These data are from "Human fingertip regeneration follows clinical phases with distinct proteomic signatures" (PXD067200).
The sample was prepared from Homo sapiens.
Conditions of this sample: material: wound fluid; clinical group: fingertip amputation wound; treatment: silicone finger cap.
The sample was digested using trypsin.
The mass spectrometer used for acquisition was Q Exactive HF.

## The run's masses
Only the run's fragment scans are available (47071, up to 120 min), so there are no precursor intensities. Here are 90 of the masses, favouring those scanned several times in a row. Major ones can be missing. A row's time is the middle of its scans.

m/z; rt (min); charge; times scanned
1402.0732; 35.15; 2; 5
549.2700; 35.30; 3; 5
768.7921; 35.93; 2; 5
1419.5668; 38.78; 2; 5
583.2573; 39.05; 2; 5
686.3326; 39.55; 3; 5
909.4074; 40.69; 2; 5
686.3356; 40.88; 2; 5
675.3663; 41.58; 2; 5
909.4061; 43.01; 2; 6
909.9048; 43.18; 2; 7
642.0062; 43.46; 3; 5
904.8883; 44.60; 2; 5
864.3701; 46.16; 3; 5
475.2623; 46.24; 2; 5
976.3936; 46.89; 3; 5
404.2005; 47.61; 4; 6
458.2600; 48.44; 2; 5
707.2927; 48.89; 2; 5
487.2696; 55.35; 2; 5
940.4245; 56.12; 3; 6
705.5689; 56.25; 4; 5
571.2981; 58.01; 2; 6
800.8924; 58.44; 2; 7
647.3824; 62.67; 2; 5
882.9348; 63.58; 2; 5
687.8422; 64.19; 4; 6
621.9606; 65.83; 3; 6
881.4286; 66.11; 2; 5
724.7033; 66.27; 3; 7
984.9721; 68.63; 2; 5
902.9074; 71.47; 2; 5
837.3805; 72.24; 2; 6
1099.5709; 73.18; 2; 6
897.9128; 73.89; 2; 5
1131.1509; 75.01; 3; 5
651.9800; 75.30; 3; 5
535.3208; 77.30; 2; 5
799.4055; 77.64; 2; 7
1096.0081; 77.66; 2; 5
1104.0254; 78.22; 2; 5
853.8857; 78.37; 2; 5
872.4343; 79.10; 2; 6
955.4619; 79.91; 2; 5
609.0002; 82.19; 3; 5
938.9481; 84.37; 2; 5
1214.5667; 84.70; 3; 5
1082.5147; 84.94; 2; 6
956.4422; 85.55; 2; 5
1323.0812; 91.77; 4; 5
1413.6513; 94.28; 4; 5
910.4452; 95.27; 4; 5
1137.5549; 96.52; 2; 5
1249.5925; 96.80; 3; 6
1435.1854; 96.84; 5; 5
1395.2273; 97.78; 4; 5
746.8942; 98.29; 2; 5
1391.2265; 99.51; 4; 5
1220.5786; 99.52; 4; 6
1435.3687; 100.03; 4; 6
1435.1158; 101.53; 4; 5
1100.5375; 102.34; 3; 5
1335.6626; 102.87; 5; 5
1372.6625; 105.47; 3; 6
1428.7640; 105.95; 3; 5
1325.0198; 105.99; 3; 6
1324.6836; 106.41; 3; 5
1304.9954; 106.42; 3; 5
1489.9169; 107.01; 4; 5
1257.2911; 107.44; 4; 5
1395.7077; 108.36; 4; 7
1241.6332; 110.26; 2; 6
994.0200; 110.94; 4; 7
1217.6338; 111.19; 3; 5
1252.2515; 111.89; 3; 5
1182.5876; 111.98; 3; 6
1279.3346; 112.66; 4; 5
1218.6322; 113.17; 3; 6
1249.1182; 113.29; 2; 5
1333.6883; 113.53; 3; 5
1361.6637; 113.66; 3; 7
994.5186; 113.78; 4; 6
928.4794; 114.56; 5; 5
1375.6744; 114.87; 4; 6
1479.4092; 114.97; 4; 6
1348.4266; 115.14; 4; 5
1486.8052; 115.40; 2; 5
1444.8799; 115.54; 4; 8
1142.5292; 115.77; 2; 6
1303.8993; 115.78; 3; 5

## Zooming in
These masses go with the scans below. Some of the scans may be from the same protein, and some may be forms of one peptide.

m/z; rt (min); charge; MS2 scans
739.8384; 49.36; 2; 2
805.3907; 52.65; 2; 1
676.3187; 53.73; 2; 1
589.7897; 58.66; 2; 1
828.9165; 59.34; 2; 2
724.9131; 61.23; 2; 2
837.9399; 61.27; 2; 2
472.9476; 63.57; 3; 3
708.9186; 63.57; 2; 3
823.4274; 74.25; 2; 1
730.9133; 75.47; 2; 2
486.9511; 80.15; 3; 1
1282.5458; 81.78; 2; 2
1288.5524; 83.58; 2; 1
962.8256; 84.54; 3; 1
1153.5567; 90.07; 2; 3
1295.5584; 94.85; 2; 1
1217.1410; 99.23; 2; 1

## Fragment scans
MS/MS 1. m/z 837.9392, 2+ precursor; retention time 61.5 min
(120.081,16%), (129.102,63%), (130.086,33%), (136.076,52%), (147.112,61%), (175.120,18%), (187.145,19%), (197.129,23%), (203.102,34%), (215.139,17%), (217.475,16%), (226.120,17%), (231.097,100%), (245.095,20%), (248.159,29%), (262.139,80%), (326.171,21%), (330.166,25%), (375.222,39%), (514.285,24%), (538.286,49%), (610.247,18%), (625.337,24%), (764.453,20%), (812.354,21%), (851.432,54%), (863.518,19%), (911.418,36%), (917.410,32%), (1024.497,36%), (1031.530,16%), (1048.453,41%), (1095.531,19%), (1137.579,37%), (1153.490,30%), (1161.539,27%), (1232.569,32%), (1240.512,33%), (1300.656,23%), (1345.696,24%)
Explained peaks:
147.11,y1
262.14,y2
375.22,y3
538.29,y4
764.45,y6
863.52,y7
1345.70,y11
231.10,b2
330.17,b3
812.35,b7
911.42,b8
1024.50,b9
1137.58,b10
1300.66,b11
129.10,y1-H2O
130.09,y1-NH3
203.10,a2
136.08,imm. Y
Best match: TEVSSNH(cam)VLIYLDK, 0.70

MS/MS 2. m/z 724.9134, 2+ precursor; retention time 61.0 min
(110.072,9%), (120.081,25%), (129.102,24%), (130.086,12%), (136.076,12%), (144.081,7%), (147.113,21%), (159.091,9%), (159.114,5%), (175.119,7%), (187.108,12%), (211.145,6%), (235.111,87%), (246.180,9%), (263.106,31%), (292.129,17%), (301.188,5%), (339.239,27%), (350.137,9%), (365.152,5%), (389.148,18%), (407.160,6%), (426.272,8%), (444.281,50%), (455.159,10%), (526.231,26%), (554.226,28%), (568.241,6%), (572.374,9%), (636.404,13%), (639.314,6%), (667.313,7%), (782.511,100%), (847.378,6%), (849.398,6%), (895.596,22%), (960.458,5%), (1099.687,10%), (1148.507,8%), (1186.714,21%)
Explained peaks:
147.11,y1
246.18,y2
444.28,y4
572.37,y5
782.51,y7
895.60,y8
1099.69,y10
1186.71,y11
263.11,b2
350.14,b3
407.16,b4
554.23,b5
667.31,b6
129.10,y1-H2O
130.09,y1-NH3
426.27,y4-H2O
389.15,b4-H2O
235.11,a2
526.23,a5
639.31,a6
159.11,int(VS-CO)
187.11,int(VS)
211.15,int(IP)
292.13,int(SGF)
339.24,int(PLK)
636.40,int(PLKPTV)
120.08,imm. F
Best match: M(diox)VSGFIPLKPTVK, 0.90

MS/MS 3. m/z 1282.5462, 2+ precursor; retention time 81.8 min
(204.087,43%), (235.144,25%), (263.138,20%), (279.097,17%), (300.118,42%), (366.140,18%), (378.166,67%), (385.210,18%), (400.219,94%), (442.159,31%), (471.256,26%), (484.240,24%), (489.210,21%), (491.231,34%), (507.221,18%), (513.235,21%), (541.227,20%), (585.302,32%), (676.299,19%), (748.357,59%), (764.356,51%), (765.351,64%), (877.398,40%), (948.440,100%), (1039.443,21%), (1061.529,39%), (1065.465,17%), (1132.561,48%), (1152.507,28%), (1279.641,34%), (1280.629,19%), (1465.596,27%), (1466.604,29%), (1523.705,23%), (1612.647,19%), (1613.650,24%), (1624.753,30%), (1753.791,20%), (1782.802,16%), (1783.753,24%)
Explained peaks: nothing assigned
Best match: no reliable match

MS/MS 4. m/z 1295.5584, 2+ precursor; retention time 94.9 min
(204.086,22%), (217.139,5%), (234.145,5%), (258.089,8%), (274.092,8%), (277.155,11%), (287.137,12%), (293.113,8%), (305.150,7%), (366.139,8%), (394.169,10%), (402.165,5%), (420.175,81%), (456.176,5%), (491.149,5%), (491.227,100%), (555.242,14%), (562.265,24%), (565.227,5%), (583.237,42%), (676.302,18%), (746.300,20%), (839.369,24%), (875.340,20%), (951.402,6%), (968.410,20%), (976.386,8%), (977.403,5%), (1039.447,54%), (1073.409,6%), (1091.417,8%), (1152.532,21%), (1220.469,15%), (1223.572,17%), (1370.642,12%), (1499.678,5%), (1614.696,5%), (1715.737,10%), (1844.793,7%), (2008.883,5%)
Explained peaks:
234.15,y2
394.17,y3
491.23,y4
562.27,y5
676.30,y6
839.37,y7
968.41,y8
1039.45,y9
1152.53,y10
1223.57,y11
1370.64,y12
1499.68,y13
1614.70,y14
1715.74,y15
1844.79,y16
305.15,b2
420.18,b3
583.24,b4
746.30,b5
875.34,b6
976.39,b7
1091.42,b8
1220.47,b9
287.14,b2-H2O
402.17,b3-H2O
565.23,b4-H2O
1073.41,b8-H2O
277.16,a2
555.24,a4
258.09,int(PC(cam))
293.11,int(YE)
456.18,int(YYE)
Best match: (ac)-VYDYYETDEFAIAEYNAPC(cam)SK, 0.90

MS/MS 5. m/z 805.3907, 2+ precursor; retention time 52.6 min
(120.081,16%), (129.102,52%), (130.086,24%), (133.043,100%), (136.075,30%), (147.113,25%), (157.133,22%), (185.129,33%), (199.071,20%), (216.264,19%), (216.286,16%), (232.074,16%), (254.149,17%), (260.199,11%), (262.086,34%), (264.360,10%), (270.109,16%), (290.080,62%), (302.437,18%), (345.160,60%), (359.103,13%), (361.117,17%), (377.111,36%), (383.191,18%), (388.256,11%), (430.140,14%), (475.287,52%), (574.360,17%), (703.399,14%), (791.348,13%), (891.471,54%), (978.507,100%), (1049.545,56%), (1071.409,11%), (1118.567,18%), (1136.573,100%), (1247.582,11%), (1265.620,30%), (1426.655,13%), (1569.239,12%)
Explained peaks:
147.11,y1
260.20,y2
388.26,y4
475.29,y5
574.36,y6
703.40,y7
891.47,y9
978.51,y10
1049.55,y11
1136.57,y12
1265.62,y13
185.13,b2
345.16,b3
129.10,y1-H2O
130.09,y1-NH3
1118.57,y12-H2O
157.13,a2
232.07,int(AC(cam))
262.09,int(C(cam)E-CO)
290.08,int(C(cam)E)
359.10,int(C(cam)ES-H2O)
361.12,int(AC(cam)E)
377.11,int(C(cam)ES)
133.04,imm. C(cam)
Best match: LAC(cam)ESASSTEVSGALK, 0.99

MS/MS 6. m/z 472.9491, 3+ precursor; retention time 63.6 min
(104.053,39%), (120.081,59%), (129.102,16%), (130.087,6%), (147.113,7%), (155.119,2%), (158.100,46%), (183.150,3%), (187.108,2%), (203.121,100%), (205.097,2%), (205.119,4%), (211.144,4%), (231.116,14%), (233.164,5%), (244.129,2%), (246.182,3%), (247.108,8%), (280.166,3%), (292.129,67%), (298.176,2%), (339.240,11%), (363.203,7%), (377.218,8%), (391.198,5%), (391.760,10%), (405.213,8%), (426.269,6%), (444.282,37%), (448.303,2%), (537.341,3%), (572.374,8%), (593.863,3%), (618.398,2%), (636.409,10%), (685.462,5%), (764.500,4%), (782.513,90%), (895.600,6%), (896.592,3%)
Relative to scan 2, this peptide measures about 31.99 Da lighter. Shared peaks include scan 2's y1, y2, y4, y5, y7 and y8. Moved by the same mass: that scan's b2 to 231.12.
Explained peaks:
147.11,y1
246.18,y2
444.28,y4
572.37,y5
685.46,y6
782.51,y7
391.76,y7++
895.60,y8
448.30,y8++
593.86,y11++
231.12,b2
129.10,y1-H2O
130.09,y1-NH3
426.27,y4-H2O
764.50,y7-H2O
203.12,a2
183.15,int(IP-CO)
187.11,int(VS)
205.10,int(GF)
211.14,int(IP)
244.13,int(VSG)
280.17,int(PTV-H2O)
292.13,int(SGF)
298.18,int(PTV)
339.24,int(PLK)
391.20,int(VSGF)
405.21,int(SGFI)
537.34,int(PLKPT)
636.41,int(PLKPTV)
104.05,imm. M
120.08,imm. F
Best match: MVSGFIPLKPTVK, 0.99

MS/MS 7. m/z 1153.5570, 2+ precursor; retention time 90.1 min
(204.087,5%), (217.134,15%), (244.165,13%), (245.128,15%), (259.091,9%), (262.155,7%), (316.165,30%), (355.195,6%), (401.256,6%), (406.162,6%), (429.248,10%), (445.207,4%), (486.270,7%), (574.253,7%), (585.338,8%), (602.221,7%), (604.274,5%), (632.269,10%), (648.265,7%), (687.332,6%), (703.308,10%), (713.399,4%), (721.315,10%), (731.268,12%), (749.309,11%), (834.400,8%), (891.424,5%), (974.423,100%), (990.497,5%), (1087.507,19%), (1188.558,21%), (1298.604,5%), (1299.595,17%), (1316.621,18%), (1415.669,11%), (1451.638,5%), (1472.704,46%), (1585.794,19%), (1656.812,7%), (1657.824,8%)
Explained peaks:
244.17,y2
648.27,y5
749.31,y6
974.42,y8
1087.51,y9
1188.56,y10
1316.62,y11
1415.67,y12
1472.70,y13
1585.79,y14
1656.81,y15
259.09,b2
406.16,b3
721.32,b6
834.40,b7
891.42,b8
990.50,b9
355.20,y3-H2O
1298.60,y11-H2O
1299.60,y11-NH3
632.27,b5-H2O
703.31,b6-H2O
217.13,int(FP-CO)
245.13,int(FP)
316.17,int(PFA)
429.25,int(PFAL)
486.27,int(PFALG)
585.34,int(PFALGV)
602.22,int(PQTC(cam)D)
731.27,int(PQTC(cam)DE)
1657.82,y15 isotope
Best match: EEFPFALGVQTLPQTC(cam)DEPK, 0.99

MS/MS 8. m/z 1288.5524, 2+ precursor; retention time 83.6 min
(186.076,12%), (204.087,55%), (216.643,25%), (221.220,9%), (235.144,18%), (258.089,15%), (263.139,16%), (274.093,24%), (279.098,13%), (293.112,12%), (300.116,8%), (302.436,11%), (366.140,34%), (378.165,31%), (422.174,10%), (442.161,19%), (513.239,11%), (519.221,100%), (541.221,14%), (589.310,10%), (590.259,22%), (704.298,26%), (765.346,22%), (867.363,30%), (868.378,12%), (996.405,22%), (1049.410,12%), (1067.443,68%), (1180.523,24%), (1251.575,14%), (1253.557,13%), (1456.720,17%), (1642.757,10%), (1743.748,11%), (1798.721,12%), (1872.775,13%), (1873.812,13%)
Explained peaks:
422.17,y3
519.22,y4
590.26,y5
867.36,y7
996.41,y8
1067.44,y9
1180.52,y10
1251.58,y11
1743.75,y15
263.14,b2
378.17,b3
541.22,b4
704.30,b5
1049.41,b8
1872.78,b15
235.14,a2
258.09,int(PC(cam))
279.10,int(YD)
293.11,int(YE)
442.16,int(YDY)
Best match: VYDYYETDEFAIAEYNAPC(cam)S(fo)K, 0.90

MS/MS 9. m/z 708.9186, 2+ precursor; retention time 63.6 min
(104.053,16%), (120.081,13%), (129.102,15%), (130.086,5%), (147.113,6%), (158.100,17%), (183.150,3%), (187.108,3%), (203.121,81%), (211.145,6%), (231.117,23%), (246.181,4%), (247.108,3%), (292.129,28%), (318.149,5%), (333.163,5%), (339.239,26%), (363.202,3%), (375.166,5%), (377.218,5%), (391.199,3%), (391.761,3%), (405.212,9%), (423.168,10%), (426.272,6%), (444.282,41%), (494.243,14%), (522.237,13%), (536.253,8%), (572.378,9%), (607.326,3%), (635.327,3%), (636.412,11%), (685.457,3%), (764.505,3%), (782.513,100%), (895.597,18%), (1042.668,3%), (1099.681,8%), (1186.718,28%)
The same neutral mass as scan 6, at another charge and at about the same time. Recurring here: that scan's y1, y2, y4, y5, y6, y7, y7++ and y8.
Explained peaks:
147.11,y1
246.18,y2
444.28,y4
572.38,y5
685.46,y6
782.51,y7
391.76,y7++
895.60,y8
1042.67,y9
1099.68,y10
1186.72,y11
231.12,b2
318.15,b3
375.17,b4
522.24,b5
635.33,b6
129.10,y1-H2O
130.09,y1-NH3
426.27,y4-H2O
764.51,y7-H2O
203.12,a2
494.24,a5
607.33,a6
183.15,int(IP-CO)
187.11,int(VS)
211.15,int(IP)
292.13,int(SGF)
339.24,int(PLK)
391.20,int(VSGF)
405.21,int(SGFI)
636.41,int(PLKPTV)
104.05,imm. M
120.08,imm. F
Best match: MVSGFIPLKPTVK, 0.99

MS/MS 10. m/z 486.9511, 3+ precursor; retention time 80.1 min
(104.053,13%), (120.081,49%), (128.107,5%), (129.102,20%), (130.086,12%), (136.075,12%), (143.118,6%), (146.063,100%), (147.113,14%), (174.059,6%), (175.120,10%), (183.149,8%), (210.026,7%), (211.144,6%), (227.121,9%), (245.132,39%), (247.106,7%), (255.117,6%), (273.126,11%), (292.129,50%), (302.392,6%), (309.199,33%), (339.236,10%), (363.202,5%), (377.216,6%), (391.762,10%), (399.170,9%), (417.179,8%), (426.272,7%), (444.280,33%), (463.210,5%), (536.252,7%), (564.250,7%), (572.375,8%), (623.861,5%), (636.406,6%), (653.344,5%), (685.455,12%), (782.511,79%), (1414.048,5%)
Relative to scan 6, this peptide measures about 42.01 Da heavier. Recurring here: scan 6's y1, y4, y5, y6, y7 and y7++. Moved by the same mass: that scan's b2 to 273.13.
Explained peaks:
147.11,y1
444.28,y4
572.38,y5
685.46,y6
782.51,y7
391.76,y7++
174.06,b1
273.13,b2
417.18,b4
564.25,b5
129.10,y1-H2O
130.09,y1-NH3
426.27,y4-H2O
255.12,b2-H2O
399.17,b4-H2O
146.06,a1
245.13,a2
536.25,a5
183.15,int(IP-CO)
211.14,int(IP)
292.13,int(SGF)
339.24,int(PLK)
636.41,int(PLKPTV)
104.05,imm. M
120.08,imm. F
Best match: (+26)-M(ox)VSGFIPLKPTVK, 0.90

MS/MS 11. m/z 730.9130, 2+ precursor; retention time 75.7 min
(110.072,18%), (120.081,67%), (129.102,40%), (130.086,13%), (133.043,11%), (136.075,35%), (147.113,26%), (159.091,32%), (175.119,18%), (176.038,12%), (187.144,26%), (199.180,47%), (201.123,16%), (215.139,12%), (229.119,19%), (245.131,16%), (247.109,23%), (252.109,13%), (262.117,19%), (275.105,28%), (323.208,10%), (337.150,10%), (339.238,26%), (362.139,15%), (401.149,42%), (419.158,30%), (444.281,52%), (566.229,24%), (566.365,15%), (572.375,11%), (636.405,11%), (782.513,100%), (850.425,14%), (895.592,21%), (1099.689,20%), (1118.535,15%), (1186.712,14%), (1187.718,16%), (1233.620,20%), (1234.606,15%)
Against scan 10, this peptide measures about 1.98 Da heavier. Recurring here: scan 10's y1, y4, y5 and y7. Shifted by that mass: scan 10's b1 to 176.04, b2 to 275.11, b4 to 419.16, b5 to 566.23.
Explained peaks:
147.11,y1
444.28,y4
572.38,y5
782.51,y7
895.59,y8
1099.69,y10
1186.71,y11
176.04,b1
275.11,b2
362.14,b3
419.16,b4
566.23,b5
129.10,y1-H2O
130.09,y1-NH3
401.15,b4-H2O
247.11,a2
201.12,int(TV)
339.24,int(PLK)
636.41,int(PLKPTV)
120.08,imm. F
1187.72,y11 isotope
Best match: (fo)-M(ox)VSGFIPLKPTVK, 0.90

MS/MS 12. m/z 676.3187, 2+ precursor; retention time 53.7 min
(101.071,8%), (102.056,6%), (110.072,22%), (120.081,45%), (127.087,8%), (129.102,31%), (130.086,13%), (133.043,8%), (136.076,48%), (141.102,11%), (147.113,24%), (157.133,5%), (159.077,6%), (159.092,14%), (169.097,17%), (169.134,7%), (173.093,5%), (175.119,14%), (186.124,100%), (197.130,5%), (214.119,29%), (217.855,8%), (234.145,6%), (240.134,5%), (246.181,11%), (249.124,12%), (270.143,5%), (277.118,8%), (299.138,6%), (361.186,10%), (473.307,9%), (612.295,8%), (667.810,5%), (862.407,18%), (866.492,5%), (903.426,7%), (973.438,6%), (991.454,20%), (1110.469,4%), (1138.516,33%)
Explained peaks:
147.11,y1
246.18,y2
473.31,y4
862.41,y7
991.45,y8
1138.52,y9
214.12,b2
361.19,b3
129.10,y1-H2O
130.09,y1-NH3
973.44,y8-H2O
186.12,a2
667.81,prec-NH3++
249.12,int(FE-CO)
277.12,int(FE)
101.07,imm. Q
102.06,imm. E
120.08,imm. F
133.04,imm. C(cam)
Best match: NVFEC(cam)NDQVVK, 0.99

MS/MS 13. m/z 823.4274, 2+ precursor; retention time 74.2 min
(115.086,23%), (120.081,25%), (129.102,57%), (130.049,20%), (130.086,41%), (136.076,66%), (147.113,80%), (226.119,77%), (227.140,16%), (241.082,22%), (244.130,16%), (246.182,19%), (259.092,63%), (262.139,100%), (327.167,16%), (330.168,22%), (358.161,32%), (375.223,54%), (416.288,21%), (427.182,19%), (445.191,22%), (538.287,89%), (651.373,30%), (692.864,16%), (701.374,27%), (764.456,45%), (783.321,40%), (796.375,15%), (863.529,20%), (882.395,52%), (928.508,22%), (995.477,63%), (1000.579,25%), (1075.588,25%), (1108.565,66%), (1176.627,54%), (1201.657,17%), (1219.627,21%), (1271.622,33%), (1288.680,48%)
Explained peaks:
147.11,y1
262.14,y2
375.22,y3
538.29,y4
651.37,y5
764.46,y6
863.53,y7
1000.58,y8
1201.66,y10
1288.68,y11
130.05,b1
259.09,b2
358.16,b3
445.19,b4
783.32,b7
882.40,b8
995.48,b9
1108.57,b10
1271.62,b11
692.86,b12++
129.10,y1-H2O
130.09,y1-NH3
244.13,y2-H2O
241.08,b2-H2O
427.18,b4-H2O
330.17,a3
136.08,imm. Y
Best match: (fo)-TEVSSNHVLIYLDK, 0.80; T(fo)EVSSNHVLIYLDK, 0.10
Localization is not certain.

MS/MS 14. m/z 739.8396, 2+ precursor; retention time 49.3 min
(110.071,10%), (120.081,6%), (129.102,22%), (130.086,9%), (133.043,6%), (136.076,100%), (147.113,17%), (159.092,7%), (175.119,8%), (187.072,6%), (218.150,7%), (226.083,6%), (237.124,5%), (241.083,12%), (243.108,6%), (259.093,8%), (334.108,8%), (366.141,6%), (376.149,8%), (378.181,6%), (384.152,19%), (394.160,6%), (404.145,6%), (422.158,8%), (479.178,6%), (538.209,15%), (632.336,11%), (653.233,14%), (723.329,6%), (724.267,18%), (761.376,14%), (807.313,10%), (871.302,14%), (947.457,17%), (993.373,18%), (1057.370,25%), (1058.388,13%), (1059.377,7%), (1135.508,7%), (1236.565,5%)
Explained peaks:
147.11,y1
632.34,y6
761.38,y7
947.46,y8
1135.51,y10
1236.57,y11
243.11,b2
129.10,y1-H2O
130.09,y1-NH3
226.08,b2-NH3
384.15,b4-NH3
159.09,imm. W
Best match: QNTGMWESNANVK, 0.99

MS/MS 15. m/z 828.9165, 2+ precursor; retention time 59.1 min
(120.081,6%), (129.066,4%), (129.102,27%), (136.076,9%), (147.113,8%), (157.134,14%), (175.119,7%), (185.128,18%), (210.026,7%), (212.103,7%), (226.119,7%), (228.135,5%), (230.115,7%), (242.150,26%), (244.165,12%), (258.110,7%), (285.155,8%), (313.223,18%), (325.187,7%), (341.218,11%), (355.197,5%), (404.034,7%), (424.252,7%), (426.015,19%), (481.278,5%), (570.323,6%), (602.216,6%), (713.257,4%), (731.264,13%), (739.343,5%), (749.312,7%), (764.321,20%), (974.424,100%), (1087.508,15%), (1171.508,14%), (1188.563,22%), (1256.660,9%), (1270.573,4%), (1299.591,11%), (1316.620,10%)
Against scan 7, the neutral mass is about 649.28 Da lighter. Recurring here: scan 7's y2, y6, y8, y9, y10 and y11. Shifted by that mass: that scan's b8 to 242.15 (b3 here), b9 to 341.22 (b4 here).
Explained peaks:
147.11,y1
244.17,y2
749.31,y6
974.42,y8
1087.51,y9
1188.56,y10
1316.62,y11
185.13,b2
242.15,b3
341.22,b4
570.32,b6
129.10,y1-H2O
355.20,y3-H2O
1299.59,y11-NH3
157.13,a2
313.22,a4
212.10,int(QT-H2O)
226.12,int(PQ)
228.14,int(VQ)
230.12,int(QT)
285.16,int(GVQ)
731.26,int(PQTC(cam)DE)
Best match: ALGVQTLPQTC(cam)DEPK, 0.99

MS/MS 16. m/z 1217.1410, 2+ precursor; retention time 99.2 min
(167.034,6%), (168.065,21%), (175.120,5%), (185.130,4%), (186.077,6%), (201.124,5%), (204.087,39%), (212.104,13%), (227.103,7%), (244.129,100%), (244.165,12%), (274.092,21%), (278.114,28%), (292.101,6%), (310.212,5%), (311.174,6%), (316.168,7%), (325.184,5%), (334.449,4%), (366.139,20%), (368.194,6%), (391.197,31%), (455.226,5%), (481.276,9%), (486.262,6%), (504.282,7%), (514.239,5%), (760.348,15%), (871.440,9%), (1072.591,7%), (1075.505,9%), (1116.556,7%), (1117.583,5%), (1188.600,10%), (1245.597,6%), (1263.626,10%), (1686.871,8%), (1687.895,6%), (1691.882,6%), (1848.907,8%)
Explained peaks:
244.13,y2
278.11,b2
391.20,b3
504.28,b4
1116.56,b9
1263.63,b10
1691.88,b14
227.10,y2-NH3
1686.87,y15-NH3
185.13,int(AL)
316.17,int(PFA)
760.35,int(PEKEEF)
Best match: YNILPEKEEFPFALGVQTLPQ, 0.90

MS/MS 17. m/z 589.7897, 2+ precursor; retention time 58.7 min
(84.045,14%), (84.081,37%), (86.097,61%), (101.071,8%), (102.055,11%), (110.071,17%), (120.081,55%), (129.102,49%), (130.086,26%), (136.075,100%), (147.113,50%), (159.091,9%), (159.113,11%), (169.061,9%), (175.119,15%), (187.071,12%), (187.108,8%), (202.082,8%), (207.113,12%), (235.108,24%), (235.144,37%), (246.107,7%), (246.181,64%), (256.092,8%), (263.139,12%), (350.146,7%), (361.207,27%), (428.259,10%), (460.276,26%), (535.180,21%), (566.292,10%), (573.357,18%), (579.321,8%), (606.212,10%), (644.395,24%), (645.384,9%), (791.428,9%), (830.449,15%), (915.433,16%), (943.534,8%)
Explained peaks:
147.11,y1
246.18,y2
361.21,y3
460.28,y4
573.36,y5
644.40,y6
791.43,y7
187.07,b2
535.18,b5
606.21,b6
129.10,y1-H2O
130.09,y1-NH3
169.06,b2-H2O
256.09,b3-H2O
246.11,a3
202.08,int(SN)
84.08,imm. K-NH3
86.10,imm. L/I
Best match: (fo)-SASNM(ox)AIVDVK, 0.85; S(fo)ASNM(ox)AIVDVK, 0.05
Localization is not certain.

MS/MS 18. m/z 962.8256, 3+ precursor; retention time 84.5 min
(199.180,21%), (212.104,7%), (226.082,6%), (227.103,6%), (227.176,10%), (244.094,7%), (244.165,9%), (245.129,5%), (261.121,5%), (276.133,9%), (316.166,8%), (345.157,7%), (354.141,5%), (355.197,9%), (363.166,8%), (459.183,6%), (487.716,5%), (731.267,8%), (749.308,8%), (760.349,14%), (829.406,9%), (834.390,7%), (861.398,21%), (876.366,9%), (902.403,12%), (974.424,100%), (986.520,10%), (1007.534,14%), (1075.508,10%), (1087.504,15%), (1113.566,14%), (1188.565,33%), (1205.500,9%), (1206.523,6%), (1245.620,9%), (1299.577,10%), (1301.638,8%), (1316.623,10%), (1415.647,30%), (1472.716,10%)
Relative to scan 7, the neutral mass is about 580.36 Da heavier. Recurring here: scan 7's y2, y6, y8, y9, y10, y11 and y13. Moved by the same mass: that scan's b3 to 986.52 (b8 here).
Explained peaks:
244.17,y2
749.31,y6
974.42,y8
487.72,y8++
1087.50,y9
1188.57,y10
1316.62,y11
1472.72,y13
227.18,b2
986.52,b8
355.20,y3-H2O
1299.58,y11-NH3
199.18,a2
227.10,int(PE)
245.13,int(FP)
316.17,int(PFA)
731.27,int(PQTC(cam)DE)
760.35,int(PEKEEF)
Best match: ILPEKEEFPFALGVQTLPQTC(cam)DEPK, 0.90

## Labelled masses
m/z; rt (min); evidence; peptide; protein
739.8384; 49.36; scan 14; QNTGMWESNANVK; ITGAM
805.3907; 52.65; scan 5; LAC(cam)ESASSTEVSGALK; ITGAM
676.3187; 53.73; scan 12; NVFEC(cam)NDQVVK; ITGAM
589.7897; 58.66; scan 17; (fo)-SASNM(ox)AIVDVK (site uncertain); A2M
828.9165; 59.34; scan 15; ALGVQTLPQTC(cam)DEPK; A2M
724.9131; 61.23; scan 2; M(diox)VSGFIPLKPTVK; A2M (or a close relative)
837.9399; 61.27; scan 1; TEVSSNH(cam)VLIYLDK (uncertain); A2M, if the peptide is right
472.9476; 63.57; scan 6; MVSGFIPLKPTVK; A2M (or a close relative)
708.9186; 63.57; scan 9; MVSGFIPLKPTVK; A2M (or a close relative)
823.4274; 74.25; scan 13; (fo)-TEVSSNHVLIYLDK (site uncertain); A2M
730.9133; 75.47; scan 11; (fo)-M(ox)VSGFIPLKPTVK; A2M (or a close relative)
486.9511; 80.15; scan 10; (+26)-M(ox)VSGFIPLKPTVK; A2M (or a close relative)
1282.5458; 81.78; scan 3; not assigned; -
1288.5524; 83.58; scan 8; VYDYYETDEFAIAEYNAPC(cam)S(fo)K; A2M
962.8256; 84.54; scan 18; ILPEKEEFPFALGVQTLPQTC(cam)DEPK; A2M
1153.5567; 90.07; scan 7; EEFPFALGVQTLPQTC(cam)DEPK; A2M
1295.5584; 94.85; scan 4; (ac)-VYDYYETDEFAIAEYNAPC(cam)SK; A2M
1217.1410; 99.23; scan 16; YNILPEKEEFPFALGVQTLPQ; A2M

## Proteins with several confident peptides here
- Scans 2, 4, 6, 7, 8, 9, 10, 11, 13, 15, 16, 17 and 18: 8 peptides of Alpha-2-macroglobulin (A2M, P01023). These scans cover residues 1330-1356, 1374-1397, 1408-1421 and 1449-1469 of its 1474 residues. 1 of the peptides could also come from a close relative. Scan 1 may belong here too.
- Scans 5, 12 and 14: 3 peptides of Integrin alpha-M (ITGAM, P11215). These scans cover residues 437-449, 634-644 and 845-860 of its 1152 residues.